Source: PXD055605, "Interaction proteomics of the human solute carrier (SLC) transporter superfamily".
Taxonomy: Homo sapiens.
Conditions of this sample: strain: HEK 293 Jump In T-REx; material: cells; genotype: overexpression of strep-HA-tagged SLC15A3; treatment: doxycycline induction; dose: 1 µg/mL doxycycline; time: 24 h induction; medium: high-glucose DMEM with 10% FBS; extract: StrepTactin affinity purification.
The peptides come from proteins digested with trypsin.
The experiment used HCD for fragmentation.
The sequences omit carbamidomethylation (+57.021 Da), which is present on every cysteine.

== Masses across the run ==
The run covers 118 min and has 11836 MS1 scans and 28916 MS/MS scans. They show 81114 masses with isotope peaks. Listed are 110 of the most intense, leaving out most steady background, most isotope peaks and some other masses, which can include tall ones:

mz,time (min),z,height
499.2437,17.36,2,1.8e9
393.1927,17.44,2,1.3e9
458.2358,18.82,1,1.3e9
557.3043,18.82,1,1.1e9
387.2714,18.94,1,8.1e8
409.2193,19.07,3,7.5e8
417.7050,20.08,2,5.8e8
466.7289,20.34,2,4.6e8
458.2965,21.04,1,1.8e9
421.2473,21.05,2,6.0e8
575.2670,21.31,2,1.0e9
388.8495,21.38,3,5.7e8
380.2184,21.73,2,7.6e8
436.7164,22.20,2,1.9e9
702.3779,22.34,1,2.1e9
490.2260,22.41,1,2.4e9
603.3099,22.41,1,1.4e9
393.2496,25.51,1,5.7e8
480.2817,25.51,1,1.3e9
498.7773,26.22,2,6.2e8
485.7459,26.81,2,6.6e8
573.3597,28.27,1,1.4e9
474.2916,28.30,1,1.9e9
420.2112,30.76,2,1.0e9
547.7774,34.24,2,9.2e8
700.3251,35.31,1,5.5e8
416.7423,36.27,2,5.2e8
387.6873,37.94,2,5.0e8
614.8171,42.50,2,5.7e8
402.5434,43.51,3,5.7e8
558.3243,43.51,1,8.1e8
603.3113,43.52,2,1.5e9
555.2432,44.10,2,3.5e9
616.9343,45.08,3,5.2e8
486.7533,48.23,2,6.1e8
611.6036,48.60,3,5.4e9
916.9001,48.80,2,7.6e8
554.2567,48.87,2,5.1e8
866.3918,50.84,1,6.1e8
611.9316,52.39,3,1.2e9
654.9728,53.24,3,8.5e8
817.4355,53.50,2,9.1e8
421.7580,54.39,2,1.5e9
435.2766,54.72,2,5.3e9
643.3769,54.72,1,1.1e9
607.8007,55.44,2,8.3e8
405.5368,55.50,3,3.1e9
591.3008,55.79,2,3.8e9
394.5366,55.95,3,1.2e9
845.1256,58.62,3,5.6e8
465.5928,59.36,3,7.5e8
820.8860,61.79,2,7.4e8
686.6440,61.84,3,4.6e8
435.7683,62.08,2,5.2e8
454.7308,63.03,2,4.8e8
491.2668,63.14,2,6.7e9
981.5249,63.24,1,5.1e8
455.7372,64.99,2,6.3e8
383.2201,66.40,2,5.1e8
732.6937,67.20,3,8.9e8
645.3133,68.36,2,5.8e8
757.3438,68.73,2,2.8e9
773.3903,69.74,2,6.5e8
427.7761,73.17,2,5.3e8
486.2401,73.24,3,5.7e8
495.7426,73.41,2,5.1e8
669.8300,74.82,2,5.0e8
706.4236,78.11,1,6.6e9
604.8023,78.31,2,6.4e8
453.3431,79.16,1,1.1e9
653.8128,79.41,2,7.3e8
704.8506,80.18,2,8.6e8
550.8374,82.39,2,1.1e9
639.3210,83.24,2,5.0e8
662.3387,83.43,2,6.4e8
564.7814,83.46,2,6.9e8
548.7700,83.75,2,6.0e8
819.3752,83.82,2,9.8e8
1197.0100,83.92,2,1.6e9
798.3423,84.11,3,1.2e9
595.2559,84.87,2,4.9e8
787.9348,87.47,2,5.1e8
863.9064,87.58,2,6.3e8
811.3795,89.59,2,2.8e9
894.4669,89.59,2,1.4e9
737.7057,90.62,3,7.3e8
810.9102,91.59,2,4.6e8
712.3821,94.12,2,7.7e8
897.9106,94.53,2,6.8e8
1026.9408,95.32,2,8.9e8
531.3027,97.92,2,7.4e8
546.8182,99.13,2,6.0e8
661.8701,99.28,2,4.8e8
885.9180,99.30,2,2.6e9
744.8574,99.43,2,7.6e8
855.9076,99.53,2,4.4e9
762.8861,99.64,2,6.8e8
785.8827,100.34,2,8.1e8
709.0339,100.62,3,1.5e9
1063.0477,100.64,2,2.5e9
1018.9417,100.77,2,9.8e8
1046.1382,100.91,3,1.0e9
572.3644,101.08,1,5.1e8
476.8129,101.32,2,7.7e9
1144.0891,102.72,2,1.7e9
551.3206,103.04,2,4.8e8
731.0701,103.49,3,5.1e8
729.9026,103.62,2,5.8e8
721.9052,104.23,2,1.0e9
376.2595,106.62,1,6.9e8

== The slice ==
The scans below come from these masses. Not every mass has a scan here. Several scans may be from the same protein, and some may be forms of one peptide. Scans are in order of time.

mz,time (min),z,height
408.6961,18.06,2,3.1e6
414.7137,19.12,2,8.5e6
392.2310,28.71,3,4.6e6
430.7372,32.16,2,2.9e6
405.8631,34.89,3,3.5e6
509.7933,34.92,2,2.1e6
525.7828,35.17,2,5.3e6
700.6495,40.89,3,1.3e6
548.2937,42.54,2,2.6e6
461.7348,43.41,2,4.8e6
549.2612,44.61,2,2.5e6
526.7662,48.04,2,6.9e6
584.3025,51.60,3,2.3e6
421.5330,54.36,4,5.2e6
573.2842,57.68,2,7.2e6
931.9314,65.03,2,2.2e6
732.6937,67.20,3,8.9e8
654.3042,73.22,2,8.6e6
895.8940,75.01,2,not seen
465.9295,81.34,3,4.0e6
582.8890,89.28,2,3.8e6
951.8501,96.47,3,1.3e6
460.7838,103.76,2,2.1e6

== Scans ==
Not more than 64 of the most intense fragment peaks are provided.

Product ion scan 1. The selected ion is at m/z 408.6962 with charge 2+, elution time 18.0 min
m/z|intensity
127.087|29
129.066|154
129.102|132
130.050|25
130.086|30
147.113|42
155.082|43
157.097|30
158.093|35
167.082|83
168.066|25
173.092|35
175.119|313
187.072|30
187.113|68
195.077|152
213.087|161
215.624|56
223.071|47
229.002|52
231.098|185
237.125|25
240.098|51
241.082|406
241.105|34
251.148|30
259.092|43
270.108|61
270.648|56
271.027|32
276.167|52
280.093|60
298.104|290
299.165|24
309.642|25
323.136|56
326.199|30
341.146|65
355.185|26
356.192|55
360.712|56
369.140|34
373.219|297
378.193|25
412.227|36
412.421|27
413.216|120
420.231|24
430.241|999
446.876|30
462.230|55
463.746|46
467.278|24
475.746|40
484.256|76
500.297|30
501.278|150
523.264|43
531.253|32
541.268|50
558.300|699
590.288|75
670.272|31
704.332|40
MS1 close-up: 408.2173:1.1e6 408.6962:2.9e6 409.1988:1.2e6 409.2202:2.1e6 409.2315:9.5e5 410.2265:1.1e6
Ions assigned:
- y1, 175.119
- y2, 276.167
- y3, 373.219
- y4, 430.241
- y4++, 215.624
- y5, 501.278
- y6, 558.300
- b2, 259.092
- y1-NH3, 158.093
- y3-NH3, 356.192
- y4-H2O, 412.227
- y4-NH3, 413.216
- y5-NH3, 484.256
- y6-NH3, 541.268
- y6-H2O++, 270.648
- b2-H2O, 241.082
- b3-H2O, 298.104
- b4-H2O, 369.140
- a2, 231.098
- GP-CO internal, 127.087
- GA internal, 129.066
- GP internal, 155.082
- EG internal, 187.072
Match: EEGAGPTR [0.99]
Source protein: Patatin-like phospholipase domain-containing protein 6 (PNPLA6, Q8IY17)

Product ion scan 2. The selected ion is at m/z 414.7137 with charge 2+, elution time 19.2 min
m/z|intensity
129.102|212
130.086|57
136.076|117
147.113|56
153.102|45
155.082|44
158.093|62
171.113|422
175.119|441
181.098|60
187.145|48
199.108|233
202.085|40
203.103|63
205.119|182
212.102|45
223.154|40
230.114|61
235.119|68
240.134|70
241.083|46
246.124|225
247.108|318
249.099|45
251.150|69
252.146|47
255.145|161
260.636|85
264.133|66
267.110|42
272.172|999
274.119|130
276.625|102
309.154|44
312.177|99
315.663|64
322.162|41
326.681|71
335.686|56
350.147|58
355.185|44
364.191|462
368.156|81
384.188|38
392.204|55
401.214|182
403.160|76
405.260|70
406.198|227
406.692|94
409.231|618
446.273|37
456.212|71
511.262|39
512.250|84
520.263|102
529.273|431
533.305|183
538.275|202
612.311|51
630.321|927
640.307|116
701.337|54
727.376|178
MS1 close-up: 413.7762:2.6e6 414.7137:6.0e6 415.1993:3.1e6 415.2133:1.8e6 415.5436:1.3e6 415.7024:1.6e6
Ions assigned:
- y1, 175.119
- y2, 272.172
- y3, 401.214
- y4, 529.273
- y5, 630.321
- y5++, 315.663
- y6, 727.376
- y6++, 364.191
- b2, 199.108
- y1-NH3, 158.093
- y2-NH3, 255.145
- y3-NH3, 384.188
- y4-H2O, 511.262
- y4-NH3, 512.250
- y5-H2O, 612.311
- y6-H2O++, 355.185
- b2-H2O, 181.098
- a2, 171.113
- parent-NH3++, 406.198
- TQ-H2O internal, 212.102
- TQ internal, 230.114
- PTQE internal, 456.212
Match: TPTQEPR [0.99]
Source protein: Patatin-like phospholipase domain-containing protein 6 (PNPLA6, Q8IY17)

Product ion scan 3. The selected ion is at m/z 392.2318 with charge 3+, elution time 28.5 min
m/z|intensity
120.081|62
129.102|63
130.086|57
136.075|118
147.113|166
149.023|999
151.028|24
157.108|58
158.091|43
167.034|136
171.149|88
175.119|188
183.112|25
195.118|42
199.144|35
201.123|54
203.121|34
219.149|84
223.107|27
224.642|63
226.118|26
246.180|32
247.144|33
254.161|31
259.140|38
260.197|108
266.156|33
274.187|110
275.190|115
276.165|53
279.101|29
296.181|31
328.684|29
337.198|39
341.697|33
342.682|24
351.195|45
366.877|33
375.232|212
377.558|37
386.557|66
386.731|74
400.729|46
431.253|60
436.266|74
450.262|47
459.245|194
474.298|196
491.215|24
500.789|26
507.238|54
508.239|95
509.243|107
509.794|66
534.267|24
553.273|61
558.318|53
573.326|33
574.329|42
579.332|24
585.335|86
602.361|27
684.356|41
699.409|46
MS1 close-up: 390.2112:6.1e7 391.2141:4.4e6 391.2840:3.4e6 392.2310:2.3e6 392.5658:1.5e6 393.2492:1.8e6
Ions assigned:
- y1, 175.119
- y2, 276.165
- y3, 375.232
- y4, 474.298
- y5, 602.361
- y6, 699.409
- y8++, 509.794
- b2++, 157.108
- b4, 573.326
- b5++, 351.195
- b6++, 400.729
- b7++, 450.262
- b8++, 500.789
- y1-NH3, 158.091
- y2-NH3, 259.140
- y5-NH3, 585.335
- y6-NH3++, 341.697
- b2-NH3, 296.181
- b3-NH3, 459.245
- b5-NH3, 684.356
- b5-NH3++, 342.682
- parent-NH3+++, 386.557
- imm(Y), 136.075
Match: RRYPQVVTR [0.99]
Source protein: Patatin-like phospholipase domain-containing protein 6 (PNPLA6, Q8IY17) (or a close relative)

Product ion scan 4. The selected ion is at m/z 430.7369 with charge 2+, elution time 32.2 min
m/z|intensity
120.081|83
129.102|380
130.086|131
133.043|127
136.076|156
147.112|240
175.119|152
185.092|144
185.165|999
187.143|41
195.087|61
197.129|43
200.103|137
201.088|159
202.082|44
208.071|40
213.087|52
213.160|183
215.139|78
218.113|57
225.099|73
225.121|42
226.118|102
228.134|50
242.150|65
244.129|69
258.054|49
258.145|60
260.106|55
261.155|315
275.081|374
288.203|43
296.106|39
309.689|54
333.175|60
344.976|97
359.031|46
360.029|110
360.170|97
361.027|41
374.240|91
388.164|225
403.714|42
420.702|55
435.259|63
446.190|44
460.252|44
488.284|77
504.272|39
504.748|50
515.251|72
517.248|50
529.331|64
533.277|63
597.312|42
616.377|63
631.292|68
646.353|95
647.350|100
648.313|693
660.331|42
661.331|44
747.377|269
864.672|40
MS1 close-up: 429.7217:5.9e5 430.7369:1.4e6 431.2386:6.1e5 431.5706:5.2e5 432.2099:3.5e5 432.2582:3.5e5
Ions assigned:
- y1, 147.112
- y2, 261.155
- y3, 374.240
- y4, 488.284
- y5, 648.313
- y6, 747.377
- b2, 213.160
- y1-H2O, 129.102
- y1-NH3, 130.086
- y2-NH3, 244.129
- y5-NH3, 631.292
- a2, 185.165
- NI internal, 228.134
- VC internal, 260.106
- CN internal, 275.081
- CNI internal, 388.164
- imm(C(cam)), 133.043
Match: LVCNINK [0.99]
Source protein: Alpha-(1,6)-fucosyltransferase (FUT8, Q9BYC5)

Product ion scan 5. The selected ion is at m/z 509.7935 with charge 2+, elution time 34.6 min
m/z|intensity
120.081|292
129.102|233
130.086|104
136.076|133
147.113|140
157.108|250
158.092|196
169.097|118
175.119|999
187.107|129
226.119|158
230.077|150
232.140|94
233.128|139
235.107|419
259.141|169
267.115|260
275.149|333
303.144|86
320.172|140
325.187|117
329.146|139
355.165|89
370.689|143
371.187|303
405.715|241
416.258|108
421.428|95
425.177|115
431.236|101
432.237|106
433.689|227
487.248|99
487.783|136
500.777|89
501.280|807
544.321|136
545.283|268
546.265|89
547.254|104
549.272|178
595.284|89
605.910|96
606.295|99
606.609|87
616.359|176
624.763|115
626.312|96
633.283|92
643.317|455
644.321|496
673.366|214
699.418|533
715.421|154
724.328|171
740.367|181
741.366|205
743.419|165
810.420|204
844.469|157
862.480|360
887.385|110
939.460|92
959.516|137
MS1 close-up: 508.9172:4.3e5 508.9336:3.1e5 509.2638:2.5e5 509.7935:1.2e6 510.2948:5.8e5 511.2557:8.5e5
Ions assigned:
- y1, 175.119
- y6, 699.418
- y7, 862.480
- b2, 320.172
- b4, 545.283
- b6, 743.419
- b7, 844.469
- y1-H2O, 157.108
- y1-NH3, 158.092
- y2-NH3, 259.141
- b2-NH3, 303.144
- a6, 715.421
- parent-NH3++, 501.280
- PQV internal, 325.187
- imm(Y), 136.076
Match: RYPQVVTR [0.99]
Source protein: Patatin-like phospholipase domain-containing protein 6 (PNPLA6, Q8IY17) (or a close relative)

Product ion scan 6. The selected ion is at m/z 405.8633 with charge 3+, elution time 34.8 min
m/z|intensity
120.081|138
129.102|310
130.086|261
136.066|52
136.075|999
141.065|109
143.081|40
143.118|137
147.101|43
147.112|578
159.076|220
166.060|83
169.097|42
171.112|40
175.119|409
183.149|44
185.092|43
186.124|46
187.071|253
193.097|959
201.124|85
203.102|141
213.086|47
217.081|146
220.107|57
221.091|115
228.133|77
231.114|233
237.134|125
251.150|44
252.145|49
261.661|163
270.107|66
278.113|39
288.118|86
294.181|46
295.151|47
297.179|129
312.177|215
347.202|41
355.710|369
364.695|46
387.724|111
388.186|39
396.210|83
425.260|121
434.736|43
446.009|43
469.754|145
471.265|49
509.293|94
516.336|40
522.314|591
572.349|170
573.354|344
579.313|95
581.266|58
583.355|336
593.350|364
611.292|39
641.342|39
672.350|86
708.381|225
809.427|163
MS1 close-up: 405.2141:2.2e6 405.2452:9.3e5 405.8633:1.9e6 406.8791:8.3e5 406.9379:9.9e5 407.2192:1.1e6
Ions assigned:
- y1, 175.119
- y2, 312.177
- y3, 425.260
- y4, 522.314
- y4++, 261.661
- y5, 593.350
- y5++, 297.179
- y6, 708.381
- y7, 809.427
- b2, 221.091
- b3, 278.113
- y2-NH3, 295.151
- y7-H2O++, 396.210
- a2, 193.097
- GE-CO internal, 159.076
- AP internal, 169.097
- GE internal, 187.071
- TD internal, 217.081
- IH internal, 251.150
- GET-H2O internal, 270.107
- GET internal, 288.118
- imm(Y), 136.075
Match: GYGETDAPIHR [0.99]
Source protein: Epoxide hydrolase 4 (EPHX4, Q8IUS5)

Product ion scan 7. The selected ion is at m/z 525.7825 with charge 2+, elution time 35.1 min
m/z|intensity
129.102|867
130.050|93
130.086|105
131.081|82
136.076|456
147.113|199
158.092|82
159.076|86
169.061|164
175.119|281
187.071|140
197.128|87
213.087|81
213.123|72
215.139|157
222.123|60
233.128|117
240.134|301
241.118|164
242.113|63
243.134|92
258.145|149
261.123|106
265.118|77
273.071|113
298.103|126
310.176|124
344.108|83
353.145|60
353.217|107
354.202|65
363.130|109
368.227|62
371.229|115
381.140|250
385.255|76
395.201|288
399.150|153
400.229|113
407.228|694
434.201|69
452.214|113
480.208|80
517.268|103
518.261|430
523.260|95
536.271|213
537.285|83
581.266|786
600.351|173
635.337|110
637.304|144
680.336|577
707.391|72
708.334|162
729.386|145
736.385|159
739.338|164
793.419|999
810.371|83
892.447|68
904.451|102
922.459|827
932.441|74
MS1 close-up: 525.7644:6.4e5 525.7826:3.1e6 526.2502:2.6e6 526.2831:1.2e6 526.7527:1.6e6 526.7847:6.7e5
Ions assigned:
- y1, 175.119
- y3, 395.201
- y5, 581.266
- y6, 680.336
- y7, 793.419
- y8, 922.459
- b2, 258.145
- b3, 371.229
- y1-NH3, 158.092
- y8-H2O, 904.451
- b2-H2O, 240.134
- b2-NH3, 241.118
- b3-H2O, 353.217
- b3-NH3, 354.202
- parent-NH3++, 517.268
- GE-CO internal, 159.076
- GE-H2O internal, 169.061
- GE internal, 187.071
- EL-CO internal, 215.139
- EL internal, 243.134
- imm(Y), 136.076
Match: KELVGEYGR [0.99]
Source protein: Patatin-like phospholipase domain-containing protein 6 (PNPLA6, Q8IY17)

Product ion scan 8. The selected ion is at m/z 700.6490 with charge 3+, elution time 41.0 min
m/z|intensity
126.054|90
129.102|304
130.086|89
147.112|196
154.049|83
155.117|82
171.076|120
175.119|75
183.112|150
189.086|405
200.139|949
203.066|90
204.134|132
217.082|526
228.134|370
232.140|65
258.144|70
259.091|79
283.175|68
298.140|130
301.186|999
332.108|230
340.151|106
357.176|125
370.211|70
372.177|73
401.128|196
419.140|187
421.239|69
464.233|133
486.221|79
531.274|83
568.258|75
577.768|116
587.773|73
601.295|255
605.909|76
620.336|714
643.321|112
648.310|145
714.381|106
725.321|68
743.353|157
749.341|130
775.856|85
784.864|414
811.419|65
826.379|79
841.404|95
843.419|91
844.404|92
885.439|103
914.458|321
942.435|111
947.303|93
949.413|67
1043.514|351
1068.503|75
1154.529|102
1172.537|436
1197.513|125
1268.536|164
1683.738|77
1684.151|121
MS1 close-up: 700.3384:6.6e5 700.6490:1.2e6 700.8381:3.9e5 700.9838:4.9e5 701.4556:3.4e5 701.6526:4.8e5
Ions assigned:
- y1, 147.112
- y2, 204.134
- y3, 301.186
- y5, 531.274
- y7, 743.353
- y8, 844.404
- y10, 1068.503
- y15++, 749.341
- y16++, 784.864
- y17++, 841.404
- y19++, 942.435
- b2, 217.082
- b3, 332.108
- b4, 419.140
- y1-H2O, 129.102
- y1-NH3, 130.086
- y3-H2O, 283.175
- y16-H2O++, 775.856
- b4-H2O, 401.128
- a2, 189.086
Match: SEDSIAGSGVEHSTPDTEPGK [0.99]
Source protein: A-kinase anchor protein 12 (AKAP12, Q02952)

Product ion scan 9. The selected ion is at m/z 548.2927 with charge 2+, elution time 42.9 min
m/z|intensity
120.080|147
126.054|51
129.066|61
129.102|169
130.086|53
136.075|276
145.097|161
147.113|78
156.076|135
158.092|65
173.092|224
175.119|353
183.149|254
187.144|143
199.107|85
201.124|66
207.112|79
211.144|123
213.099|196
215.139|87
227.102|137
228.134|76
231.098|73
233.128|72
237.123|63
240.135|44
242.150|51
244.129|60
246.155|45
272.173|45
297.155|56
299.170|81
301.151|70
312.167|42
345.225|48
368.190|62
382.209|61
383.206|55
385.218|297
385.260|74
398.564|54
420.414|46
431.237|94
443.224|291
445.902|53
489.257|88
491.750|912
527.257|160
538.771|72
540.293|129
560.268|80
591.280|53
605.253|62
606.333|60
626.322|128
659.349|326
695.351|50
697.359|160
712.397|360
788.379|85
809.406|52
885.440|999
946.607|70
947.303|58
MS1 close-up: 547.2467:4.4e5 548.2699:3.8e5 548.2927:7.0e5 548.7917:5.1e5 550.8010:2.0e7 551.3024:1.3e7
Ions assigned:
- y1, 175.119
- y4, 431.237
- y6, 659.349
- y7, 788.379
- y8, 885.440
- y8++, 443.224
- y9++, 491.750
- b2, 211.144
- y1-NH3, 158.092
- a2, 183.149
- AG internal, 129.066
- PE-CO internal, 199.107
- PE internal, 227.102
Match: LPPEVEAGQR [0.99]
Source protein: Furin (FURIN, P09958)

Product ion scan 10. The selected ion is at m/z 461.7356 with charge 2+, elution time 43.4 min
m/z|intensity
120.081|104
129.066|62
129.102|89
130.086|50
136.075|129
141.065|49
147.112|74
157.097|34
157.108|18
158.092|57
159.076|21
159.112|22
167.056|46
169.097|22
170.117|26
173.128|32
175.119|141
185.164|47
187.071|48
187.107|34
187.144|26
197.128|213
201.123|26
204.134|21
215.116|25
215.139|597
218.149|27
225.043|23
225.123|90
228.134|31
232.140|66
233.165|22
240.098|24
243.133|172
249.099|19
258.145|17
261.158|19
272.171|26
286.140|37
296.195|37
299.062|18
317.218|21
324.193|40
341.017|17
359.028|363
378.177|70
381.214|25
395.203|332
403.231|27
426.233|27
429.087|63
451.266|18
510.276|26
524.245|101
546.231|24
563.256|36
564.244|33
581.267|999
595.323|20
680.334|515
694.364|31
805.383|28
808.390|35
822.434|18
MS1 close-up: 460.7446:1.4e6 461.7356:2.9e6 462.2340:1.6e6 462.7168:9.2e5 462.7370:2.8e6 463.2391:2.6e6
Against scan 7, the neutral mass is about 128.09 Da lighter. Recurring here: scan 7's y1, y3, y5 and y6. Shifted by that mass: that scan's b3 to 243.133 (b2 here).
Ions assigned:
- y1, 175.119
- y2, 232.140
- y3, 395.203
- y4, 524.245
- y5, 581.267
- y6, 680.334
- b2, 243.133
- y1-H2O, 157.108
- y1-NH3, 158.092
- y2-NH3, 215.116
- y3-NH3, 378.177
- y5-H2O, 563.256
- y5-NH3, 564.244
- b2-H2O, 225.123
- b3-H2O, 324.193
- b4-H2O, 381.214
- a2, 215.139
- VG-CO internal, 129.102
- VG internal, 157.097
- GE-CO internal, 159.076
- GE internal, 187.071
- VGE internal, 286.140
- imm(Y), 136.075
Match: ELVGEYGR [0.99]
Source protein: Patatin-like phospholipase domain-containing protein 6 (PNPLA6, Q8IY17)

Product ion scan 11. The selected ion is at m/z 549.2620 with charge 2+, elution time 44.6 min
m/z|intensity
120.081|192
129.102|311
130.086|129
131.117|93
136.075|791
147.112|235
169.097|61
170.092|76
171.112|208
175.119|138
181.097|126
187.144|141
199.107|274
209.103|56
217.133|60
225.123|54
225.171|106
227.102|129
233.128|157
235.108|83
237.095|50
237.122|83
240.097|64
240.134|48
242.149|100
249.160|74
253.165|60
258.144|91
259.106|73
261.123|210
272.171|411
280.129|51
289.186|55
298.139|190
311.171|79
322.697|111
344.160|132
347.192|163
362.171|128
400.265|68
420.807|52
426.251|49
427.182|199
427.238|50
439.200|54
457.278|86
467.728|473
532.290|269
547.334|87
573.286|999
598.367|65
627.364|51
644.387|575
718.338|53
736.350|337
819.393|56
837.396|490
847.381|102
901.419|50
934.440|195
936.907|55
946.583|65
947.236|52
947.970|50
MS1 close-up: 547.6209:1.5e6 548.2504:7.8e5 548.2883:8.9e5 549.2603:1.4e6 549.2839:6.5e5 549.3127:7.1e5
Ions assigned:
- y1, 147.112
- y3, 347.192
- y5, 573.286
- y6, 736.350
- y7, 837.396
- y8++, 467.728
- b2, 261.123
- b3, 362.171
- y1-H2O, 129.102
- y1-NH3, 130.086
- y2-H2O, 258.144
- y6-H2O, 718.338
- y7-H2O, 819.393
- b3-H2O, 344.160
- a2, 233.128
- PT-CO internal, 171.112
- PT-H2O internal, 181.097
- PT internal, 199.107
- PE internal, 227.102
- PEA-H2O internal, 280.129
- PEA internal, 298.139
- PEAE internal, 427.182
- imm(Y), 136.075
Match: YPTYPEAEK [0.99]
Source protein: Alpha-(1,6)-fucosyltransferase (FUT8, Q9BYC5)

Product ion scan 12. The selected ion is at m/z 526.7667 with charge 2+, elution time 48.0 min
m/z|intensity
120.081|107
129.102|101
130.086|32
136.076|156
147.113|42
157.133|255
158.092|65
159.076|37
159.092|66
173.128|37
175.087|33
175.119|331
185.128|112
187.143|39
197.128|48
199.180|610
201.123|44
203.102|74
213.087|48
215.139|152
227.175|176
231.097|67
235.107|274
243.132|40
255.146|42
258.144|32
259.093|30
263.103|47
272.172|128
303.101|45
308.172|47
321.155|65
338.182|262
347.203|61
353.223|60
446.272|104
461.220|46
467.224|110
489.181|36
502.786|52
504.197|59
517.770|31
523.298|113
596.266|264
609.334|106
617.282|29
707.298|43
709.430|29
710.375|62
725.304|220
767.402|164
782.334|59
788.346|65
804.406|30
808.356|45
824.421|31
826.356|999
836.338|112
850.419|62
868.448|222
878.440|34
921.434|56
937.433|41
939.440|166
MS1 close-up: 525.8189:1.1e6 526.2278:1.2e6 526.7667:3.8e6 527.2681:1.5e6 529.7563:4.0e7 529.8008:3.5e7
Ions assigned:
- y1, 175.119
- y2, 338.182
- y3, 467.224
- y4, 596.266
- y5, 725.304
- y6, 826.356
- y7, 939.440
- b2, 227.175
- y1-NH3, 158.092
- y2-NH3, 321.155
- y5-H2O, 707.298
- y7-H2O, 921.434
- y7-H2O++, 461.220
- a2, 199.180
- LT-CO internal, 187.143
- LT-H2O internal, 197.128
- TE-CO internal, 203.102
- TE-H2O internal, 213.087
- LT internal, 215.139
- TE internal, 231.097
- EE internal, 259.093
- TEEE internal, 489.181
- imm(Y), 136.076
Match: LLTEEEYR [0.99]
Source protein: Nuclear envelope integral membrane protein 1 (NEMP1, O14524)

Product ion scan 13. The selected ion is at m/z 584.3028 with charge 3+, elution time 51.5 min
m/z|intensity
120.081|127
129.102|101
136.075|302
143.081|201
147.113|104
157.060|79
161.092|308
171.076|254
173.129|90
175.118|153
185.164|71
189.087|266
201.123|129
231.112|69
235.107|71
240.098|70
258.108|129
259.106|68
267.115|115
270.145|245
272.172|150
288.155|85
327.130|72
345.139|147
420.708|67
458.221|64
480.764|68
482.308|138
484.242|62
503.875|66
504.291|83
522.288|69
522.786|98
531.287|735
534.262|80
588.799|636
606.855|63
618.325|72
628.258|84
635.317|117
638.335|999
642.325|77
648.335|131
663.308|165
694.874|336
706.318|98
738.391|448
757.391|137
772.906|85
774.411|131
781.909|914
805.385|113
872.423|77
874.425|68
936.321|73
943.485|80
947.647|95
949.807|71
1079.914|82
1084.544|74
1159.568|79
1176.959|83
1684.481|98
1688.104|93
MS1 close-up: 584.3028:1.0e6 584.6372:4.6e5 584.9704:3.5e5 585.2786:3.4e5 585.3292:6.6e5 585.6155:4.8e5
Ions assigned:
- y1, 175.118
- y2, 272.172
- y7, 774.411
- y9++, 480.764
- y10++, 531.287
- y11++, 588.799
- y12++, 638.335
- y13++, 694.874
- y14++, 738.391
- y15++, 781.909
- b2, 189.087
- y7-NH3, 757.391
- y9-NH3, 943.485
- y10-H2O++, 522.288
- y11-NH3, 1159.568
- y15-H2O++, 772.906
- b2-H2O, 171.076
- b3-H2O, 258.108
- b4-H2O, 345.139
- b5-H2O, 458.221
- a2, 161.092
- SL-CO internal, 173.129
- SL internal, 201.123
- SSL-H2O internal, 270.145
- SSL internal, 288.155
Match: STSSLVDTSVSATSRPR [0.99]
Source protein: Patatin-like phospholipase domain-containing protein 6 (PNPLA6, Q8IY17)

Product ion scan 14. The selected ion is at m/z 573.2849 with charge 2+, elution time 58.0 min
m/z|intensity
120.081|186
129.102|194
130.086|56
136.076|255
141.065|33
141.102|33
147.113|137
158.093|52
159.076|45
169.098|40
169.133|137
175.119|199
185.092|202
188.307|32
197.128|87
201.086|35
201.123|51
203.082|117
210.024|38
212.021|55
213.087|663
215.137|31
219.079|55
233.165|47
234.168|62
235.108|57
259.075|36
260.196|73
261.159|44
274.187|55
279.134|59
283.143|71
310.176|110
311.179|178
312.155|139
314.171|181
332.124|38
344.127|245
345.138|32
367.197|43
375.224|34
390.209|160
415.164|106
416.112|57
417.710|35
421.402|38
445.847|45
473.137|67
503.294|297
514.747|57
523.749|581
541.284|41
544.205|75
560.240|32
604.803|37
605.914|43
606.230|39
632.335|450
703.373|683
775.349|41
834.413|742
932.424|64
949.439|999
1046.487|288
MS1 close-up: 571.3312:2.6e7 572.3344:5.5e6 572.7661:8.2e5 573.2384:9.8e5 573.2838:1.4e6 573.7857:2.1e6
Ions assigned:
- y1, 175.119
- y3, 390.209
- y4, 503.294
- y5, 632.335
- y6, 703.373
- y7, 834.413
- y7++, 417.710
- y8, 949.439
- y9, 1046.487
- y9++, 523.749
- b2, 197.128
- b3, 312.155
- y1-NH3, 158.093
- y9-H2O++, 514.747
- a2, 169.133
- PD-CO internal, 185.092
- AE internal, 201.086
- PD internal, 213.087
- AEI internal, 314.171
- MAE internal, 332.124
- PDM internal, 344.127
- PDMA internal, 415.164
- PDMAE internal, 544.205
Match: VPDMAEIQSR [0.99]
Source protein: Patatin-like phospholipase domain-containing protein 6 (PNPLA6, Q8IY17)

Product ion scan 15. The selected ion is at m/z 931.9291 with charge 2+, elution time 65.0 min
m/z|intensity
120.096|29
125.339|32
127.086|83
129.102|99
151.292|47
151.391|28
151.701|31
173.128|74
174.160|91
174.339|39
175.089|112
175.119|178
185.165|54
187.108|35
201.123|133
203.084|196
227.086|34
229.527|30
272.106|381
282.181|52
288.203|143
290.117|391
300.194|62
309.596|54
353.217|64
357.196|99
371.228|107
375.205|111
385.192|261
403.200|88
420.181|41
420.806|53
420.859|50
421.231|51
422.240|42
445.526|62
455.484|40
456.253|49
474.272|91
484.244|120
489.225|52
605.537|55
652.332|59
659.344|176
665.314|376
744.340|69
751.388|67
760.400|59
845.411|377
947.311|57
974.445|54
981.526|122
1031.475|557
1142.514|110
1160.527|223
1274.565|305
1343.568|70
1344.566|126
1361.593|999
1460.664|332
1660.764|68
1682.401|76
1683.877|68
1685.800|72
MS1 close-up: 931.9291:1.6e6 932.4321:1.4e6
Ions assigned:
- y1, 175.119
- y2, 288.203
- y5, 659.344
- y7, 845.411
- y8, 974.445
- y9, 1031.475
- y10, 1160.527
- y11, 1274.565
- y12, 1361.593
- y13, 1460.664
- y15, 1660.764
- b2, 203.084
- b3, 290.117
- b4, 403.200
- y10-H2O, 1142.514
- y12-H2O, 1343.568
- y12-NH3, 1344.566
- b3-H2O, 272.106
- b4-H2O, 385.192
- a2, 175.089
- a4, 375.205
- SL-CO internal, 173.128
- VS internal, 187.108
- SL internal, 201.123
- SLV-H2O internal, 282.181
- SLV internal, 300.194
Match: AMSLVSNEGEGEQNEIR [0.99]
Source protein: Inositol 1,4,5-trisphosphate-gated calcium channel ITPR3 (ITPR3, Q14573)

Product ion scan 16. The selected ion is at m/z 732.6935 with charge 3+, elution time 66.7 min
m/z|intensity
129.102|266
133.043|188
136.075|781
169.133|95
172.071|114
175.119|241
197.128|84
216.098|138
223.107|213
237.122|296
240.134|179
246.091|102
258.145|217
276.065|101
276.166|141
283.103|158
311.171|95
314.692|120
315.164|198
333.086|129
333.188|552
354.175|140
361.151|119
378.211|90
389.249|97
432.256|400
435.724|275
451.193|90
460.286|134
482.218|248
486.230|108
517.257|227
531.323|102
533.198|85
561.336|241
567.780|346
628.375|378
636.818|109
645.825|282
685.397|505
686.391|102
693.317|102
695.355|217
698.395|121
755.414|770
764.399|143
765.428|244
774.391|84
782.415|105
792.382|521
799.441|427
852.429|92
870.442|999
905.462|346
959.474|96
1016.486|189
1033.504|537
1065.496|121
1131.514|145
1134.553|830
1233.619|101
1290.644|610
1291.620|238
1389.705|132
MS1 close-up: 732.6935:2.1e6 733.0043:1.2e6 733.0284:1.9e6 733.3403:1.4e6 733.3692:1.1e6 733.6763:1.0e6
Ions assigned: nothing assigned
Match: unknown
Seems to contain ions of: NMVHPNVICDGCNGPVVGTR (3+, m/z 732.67): y1 175.119, b2 246.091, y2 276.166, y3 333.188, y4 432.256, b4 482.218, y5 531.323, y6 628.375, y7 685.397, b6 693.317, b7 792.382, y8 799.441, b8 905.462, y9 959.474, b9 1065.496, y11 1131.514

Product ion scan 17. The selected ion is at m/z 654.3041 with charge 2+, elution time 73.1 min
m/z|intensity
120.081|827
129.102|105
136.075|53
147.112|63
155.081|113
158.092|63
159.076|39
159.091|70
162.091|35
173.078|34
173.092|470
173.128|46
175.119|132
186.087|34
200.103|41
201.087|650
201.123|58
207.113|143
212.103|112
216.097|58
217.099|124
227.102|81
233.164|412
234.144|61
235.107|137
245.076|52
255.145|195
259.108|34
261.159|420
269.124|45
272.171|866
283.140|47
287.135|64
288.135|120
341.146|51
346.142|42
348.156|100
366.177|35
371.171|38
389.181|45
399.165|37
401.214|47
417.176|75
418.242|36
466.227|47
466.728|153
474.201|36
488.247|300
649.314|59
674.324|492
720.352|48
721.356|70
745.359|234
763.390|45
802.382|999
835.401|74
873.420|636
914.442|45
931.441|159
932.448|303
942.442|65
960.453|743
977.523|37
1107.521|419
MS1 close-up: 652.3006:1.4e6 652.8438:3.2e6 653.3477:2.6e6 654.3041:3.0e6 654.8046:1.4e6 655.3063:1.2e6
Ions assigned:
- y1, 175.119
- y2, 272.171
- y3, 401.214
- y4, 488.247
- y5, 674.324
- y6, 745.359
- y7, 802.382
- y8, 873.420
- y9, 960.453
- y10, 1107.521
- b2, 201.087
- b3, 348.156
- y1-NH3, 158.092
- y2-NH3, 255.145
- y9-H2O, 942.442
- b4-H2O, 417.176
- a2, 173.092
- SA internal, 159.076
- AGA internal, 200.103
- FS-CO internal, 207.113
- SAG internal, 216.097
- FS-H2O internal, 217.099
- EP internal, 227.102
- FS internal, 235.107
- SAGA internal, 287.135
- AWSE internal, 474.201
- imm(F), 120.081
- imm(W), 159.091
Match: AEFSAGAWSEPR [0.99]
Source protein: ADP-ribosylation factor-like protein 6-interacting protein 6 (ARL6IP6, Q8N6S5)

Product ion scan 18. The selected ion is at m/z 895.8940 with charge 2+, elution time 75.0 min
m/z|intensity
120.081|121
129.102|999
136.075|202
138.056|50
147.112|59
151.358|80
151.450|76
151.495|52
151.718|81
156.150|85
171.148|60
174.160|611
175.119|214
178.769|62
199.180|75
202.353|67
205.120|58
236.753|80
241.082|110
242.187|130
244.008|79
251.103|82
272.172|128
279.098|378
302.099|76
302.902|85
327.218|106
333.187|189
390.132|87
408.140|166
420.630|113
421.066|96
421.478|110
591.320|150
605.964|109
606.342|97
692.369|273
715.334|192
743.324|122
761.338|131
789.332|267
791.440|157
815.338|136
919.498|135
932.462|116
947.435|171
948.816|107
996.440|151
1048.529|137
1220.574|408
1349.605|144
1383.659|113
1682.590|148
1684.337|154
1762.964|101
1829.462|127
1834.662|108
Ions assigned:
- y1, 175.119
- y2, 272.172
- y5, 591.320
- y6, 692.369
- y7, 791.440
- y8, 919.498
- y9, 1048.529
- y11, 1220.574
- y12, 1383.659
- b2, 279.098
- b3, 408.140
- b3-H2O, 390.132
- a2, 251.103
- GDE internal, 302.099
- imm(F), 120.081
- imm(Y), 136.075
Match: YDEYGDEQVTFTAPR [0.99]
Source protein: DnaJ homolog subfamily C member 18 (DNAJC18, Q9H819)

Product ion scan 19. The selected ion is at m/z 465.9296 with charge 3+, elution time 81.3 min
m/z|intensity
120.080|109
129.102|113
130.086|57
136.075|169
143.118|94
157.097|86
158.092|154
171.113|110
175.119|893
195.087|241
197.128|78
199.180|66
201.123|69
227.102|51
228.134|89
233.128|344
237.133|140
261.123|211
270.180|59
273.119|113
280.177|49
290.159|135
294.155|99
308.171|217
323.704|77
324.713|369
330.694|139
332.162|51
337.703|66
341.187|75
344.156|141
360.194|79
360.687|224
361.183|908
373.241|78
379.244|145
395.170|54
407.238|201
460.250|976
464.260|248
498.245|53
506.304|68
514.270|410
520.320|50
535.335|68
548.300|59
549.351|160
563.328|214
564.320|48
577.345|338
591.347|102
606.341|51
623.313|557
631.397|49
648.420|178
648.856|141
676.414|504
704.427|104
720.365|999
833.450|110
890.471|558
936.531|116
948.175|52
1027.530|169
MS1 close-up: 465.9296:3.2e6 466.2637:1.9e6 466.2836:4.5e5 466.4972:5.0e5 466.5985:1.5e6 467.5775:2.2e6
Ions assigned:
- y1, 175.119
- y3, 361.183
- y4, 460.250
- y5, 623.313
- y6, 720.365
- y6++, 360.687
- y7, 833.450
- y8, 890.471
- y9, 1027.530
- y9++, 514.270
- y12++, 648.856
- b2, 157.097
- b3, 270.180
- b5, 506.304
- b6, 563.328
- b7, 676.414
- b9, 936.531
- y1-NH3, 158.092
- y2-NH3, 273.119
- y3-NH3, 344.156
- a2, 129.102
- a6, 535.335
- a7, 648.420
- GL-CO internal, 143.118
- GL internal, 171.113
- HG internal, 195.087
- PY-CO internal, 233.128
- VH internal, 237.133
- PY internal, 261.123
- VHG internal, 294.155
- HGL internal, 308.171
- PYV internal, 360.194
- GLVH internal, 407.238
- imm(Y), 136.075
Match: VGLVHGLPYVADR [0.99]
Source protein: Ceramide glucosyltransferase (UGCG, Q16739)

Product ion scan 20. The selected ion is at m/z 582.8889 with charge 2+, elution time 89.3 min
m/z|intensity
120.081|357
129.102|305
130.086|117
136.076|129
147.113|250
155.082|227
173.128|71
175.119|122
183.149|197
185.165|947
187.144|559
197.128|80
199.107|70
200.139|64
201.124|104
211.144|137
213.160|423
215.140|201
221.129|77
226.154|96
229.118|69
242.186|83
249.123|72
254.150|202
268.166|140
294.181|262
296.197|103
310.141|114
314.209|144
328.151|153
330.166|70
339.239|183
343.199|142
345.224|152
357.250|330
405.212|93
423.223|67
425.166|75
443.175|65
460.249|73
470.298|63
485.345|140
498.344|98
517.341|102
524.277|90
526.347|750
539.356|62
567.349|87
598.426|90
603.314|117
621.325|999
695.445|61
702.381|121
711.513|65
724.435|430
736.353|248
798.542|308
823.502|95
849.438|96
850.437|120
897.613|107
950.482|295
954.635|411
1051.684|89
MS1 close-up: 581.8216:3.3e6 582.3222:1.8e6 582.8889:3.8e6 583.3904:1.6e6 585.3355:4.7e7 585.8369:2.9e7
Ions assigned:
- y1, 147.113
- y3, 357.250
- y4, 485.345
- y5, 598.426
- y6, 711.513
- y7, 798.542
- y8, 897.613
- y9, 954.635
- y10, 1051.684
- y10++, 526.347
- b2, 211.144
- b3, 268.166
- b6, 567.349
- y1-H2O, 129.102
- y1-NH3, 130.086
- y2-H2O, 242.186
- y3-H2O, 339.239
- y10-H2O++, 517.341
- a2, 183.149
- a6, 539.356
- PGV internal, 254.150
- SLL-H2O internal, 296.197
- SLL internal, 314.209
Match: LPGVSLLKPLK [0.99]
Source protein: Ceramide glucosyltransferase (UGCG, Q16739)

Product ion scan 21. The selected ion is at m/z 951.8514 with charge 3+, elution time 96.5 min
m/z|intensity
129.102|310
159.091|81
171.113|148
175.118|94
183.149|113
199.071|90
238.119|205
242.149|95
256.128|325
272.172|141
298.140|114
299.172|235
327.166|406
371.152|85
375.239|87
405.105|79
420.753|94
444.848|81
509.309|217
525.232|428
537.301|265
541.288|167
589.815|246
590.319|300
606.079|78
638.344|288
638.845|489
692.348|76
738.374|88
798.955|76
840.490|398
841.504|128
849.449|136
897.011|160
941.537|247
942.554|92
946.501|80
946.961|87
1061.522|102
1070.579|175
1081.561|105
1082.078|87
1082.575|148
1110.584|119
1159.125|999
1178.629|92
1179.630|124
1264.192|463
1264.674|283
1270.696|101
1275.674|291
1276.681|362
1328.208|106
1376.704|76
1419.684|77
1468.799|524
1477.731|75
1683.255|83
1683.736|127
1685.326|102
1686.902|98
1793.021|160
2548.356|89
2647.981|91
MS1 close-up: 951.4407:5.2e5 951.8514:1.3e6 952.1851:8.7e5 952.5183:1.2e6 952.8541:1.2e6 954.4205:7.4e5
Ions assigned:
- y1, 175.118
- y3, 375.239
- y8, 840.490
- y8++, 420.753
- y9, 941.537
- y10, 1070.579
- y12, 1270.696
- y14, 1468.799
- y15++, 798.955
- y17, 1793.021
- y17++, 897.011
- y21++, 1082.078
- y22++, 1110.584
- y23++, 1159.125
- y25++, 1264.192
- y27++, 1328.208
- b3, 256.128
- b4, 327.166
- b6, 537.301
- b11, 946.501
- b12, 1061.522
- b3-H2O, 238.119
- a2, 171.113
- a4, 299.172
- a6, 509.309
- PTGD internal, 371.152
- PGPTGD internal, 525.232
- y21++ 13C, 1082.575
Match: PTGAPLPGPTGDPVKPTSLETPSAPLLSR [0.99]
Source protein: Patatin-like phospholipase domain-containing protein 6 (PNPLA6, Q8IY17)

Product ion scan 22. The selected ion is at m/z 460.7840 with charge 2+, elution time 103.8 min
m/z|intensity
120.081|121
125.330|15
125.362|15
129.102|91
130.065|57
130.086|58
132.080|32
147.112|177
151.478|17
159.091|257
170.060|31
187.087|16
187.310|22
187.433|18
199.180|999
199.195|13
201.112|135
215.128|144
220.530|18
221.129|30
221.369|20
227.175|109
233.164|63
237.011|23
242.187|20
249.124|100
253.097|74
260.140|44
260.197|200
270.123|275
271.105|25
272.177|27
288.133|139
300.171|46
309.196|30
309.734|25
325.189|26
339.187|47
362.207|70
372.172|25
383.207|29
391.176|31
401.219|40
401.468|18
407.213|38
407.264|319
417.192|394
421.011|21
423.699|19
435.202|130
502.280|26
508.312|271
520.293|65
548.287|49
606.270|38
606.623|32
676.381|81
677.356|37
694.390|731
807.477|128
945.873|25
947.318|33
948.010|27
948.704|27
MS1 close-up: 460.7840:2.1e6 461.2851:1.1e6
Ions assigned:
- y1, 147.112
- y2, 260.197
- y3, 407.264
- y4, 508.312
- y5, 694.390
- y6, 807.477
- b2, 227.175
- y1-H2O, 129.102
- y1-NH3, 130.086
- y2-H2O, 242.187
- y5-H2O, 676.381
- y5-NH3++, 339.187
- a2, 199.180
- TF-CO internal, 221.129
- TF internal, 249.124
- WT-CO internal, 260.140
- WT-H2O internal, 270.123
- IW-CO internal, 272.177
- WT internal, 288.133
- IW internal, 300.171
- TFL internal, 362.207
- IWT-H2O internal, 383.207
- IWT internal, 401.219
- WTF-H2O internal, 417.192
- WTF internal, 435.202
- IWTF internal, 548.287
- imm(F), 120.081
- imm(W), 159.091
Match: LIWTFLK [0.98]
Source protein: Epoxide hydrolase 4 (EPHX4, Q8IUS5) (or a close relative)

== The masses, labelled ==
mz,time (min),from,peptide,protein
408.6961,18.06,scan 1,EEGAGPTR,PNPLA6
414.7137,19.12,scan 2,TPTQEPR,PNPLA6
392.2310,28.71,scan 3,RRYPQVVTR,PNPLA6 (or a close relative)
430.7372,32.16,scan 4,LVCNINK,FUT8
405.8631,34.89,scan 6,GYGETDAPIHR,EPHX4
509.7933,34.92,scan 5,RYPQVVTR,PNPLA6 (or a close relative)
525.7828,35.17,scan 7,KELVGEYGR,PNPLA6
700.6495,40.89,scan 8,SEDSIAGSGVEHSTPDTEPGK,AKAP12
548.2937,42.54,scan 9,LPPEVEAGQR,FURIN
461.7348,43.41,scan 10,ELVGEYGR,PNPLA6
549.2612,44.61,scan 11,YPTYPEAEK,FUT8
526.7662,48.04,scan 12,LLTEEEYR,NEMP1
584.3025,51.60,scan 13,STSSLVDTSVSATSRPR,PNPLA6
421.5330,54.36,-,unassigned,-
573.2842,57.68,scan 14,VPDMAEIQSR,PNPLA6
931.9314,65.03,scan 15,AMSLVSNEGEGEQNEIR,ITPR3
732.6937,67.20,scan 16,unassigned,-
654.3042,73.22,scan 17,AEFSAGAWSEPR,ARL6IP6
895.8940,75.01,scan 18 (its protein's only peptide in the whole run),YDEYGDEQVTFTAPR,DNAJC18 (rests on one peptide)
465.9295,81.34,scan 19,VGLVHGLPYVADR,UGCG
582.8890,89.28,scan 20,LPGVSLLKPLK,UGCG
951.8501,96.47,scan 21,PTGAPLPGPTGDPVKPTSLETPSAPLLSR,PNPLA6
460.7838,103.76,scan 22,LIWTFLK,EPHX4 (or a close relative)

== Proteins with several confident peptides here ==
- Scans 1, 2, 3, 5, 7, 10, 13, 14 and 21: 9 peptides of Patatin-like phospholipase domain-containing protein 6 (PNPLA6, Q8IY17). These scans cover residues 118-134, 389-417, 464-470, 685-693, 733-741, 910-917 and 1193-1202 of its 1375 residues. 2 of the peptides could also come from a close relative.
- Scans 4 and 11: 2 peptides of Alpha-(1,6)-fucosyltransferase (FUT8, Q9BYC5). These scans cover residues 210-216 and 567-575 of its 575 residues.
- Scans 6 and 22: 2 peptides of Epoxide hydrolase 4 (EPHX4, Q8IUS5). These scans cover residues 129-139 and 349-355 of its 362 residues. 1 of the peptides could also come from a close relative.
- Scans 19 and 20: 2 peptides of Ceramide glucosyltransferase (UGCG, Q16739). These scans cover residues 50-60 and 165-177 of its 394 residues.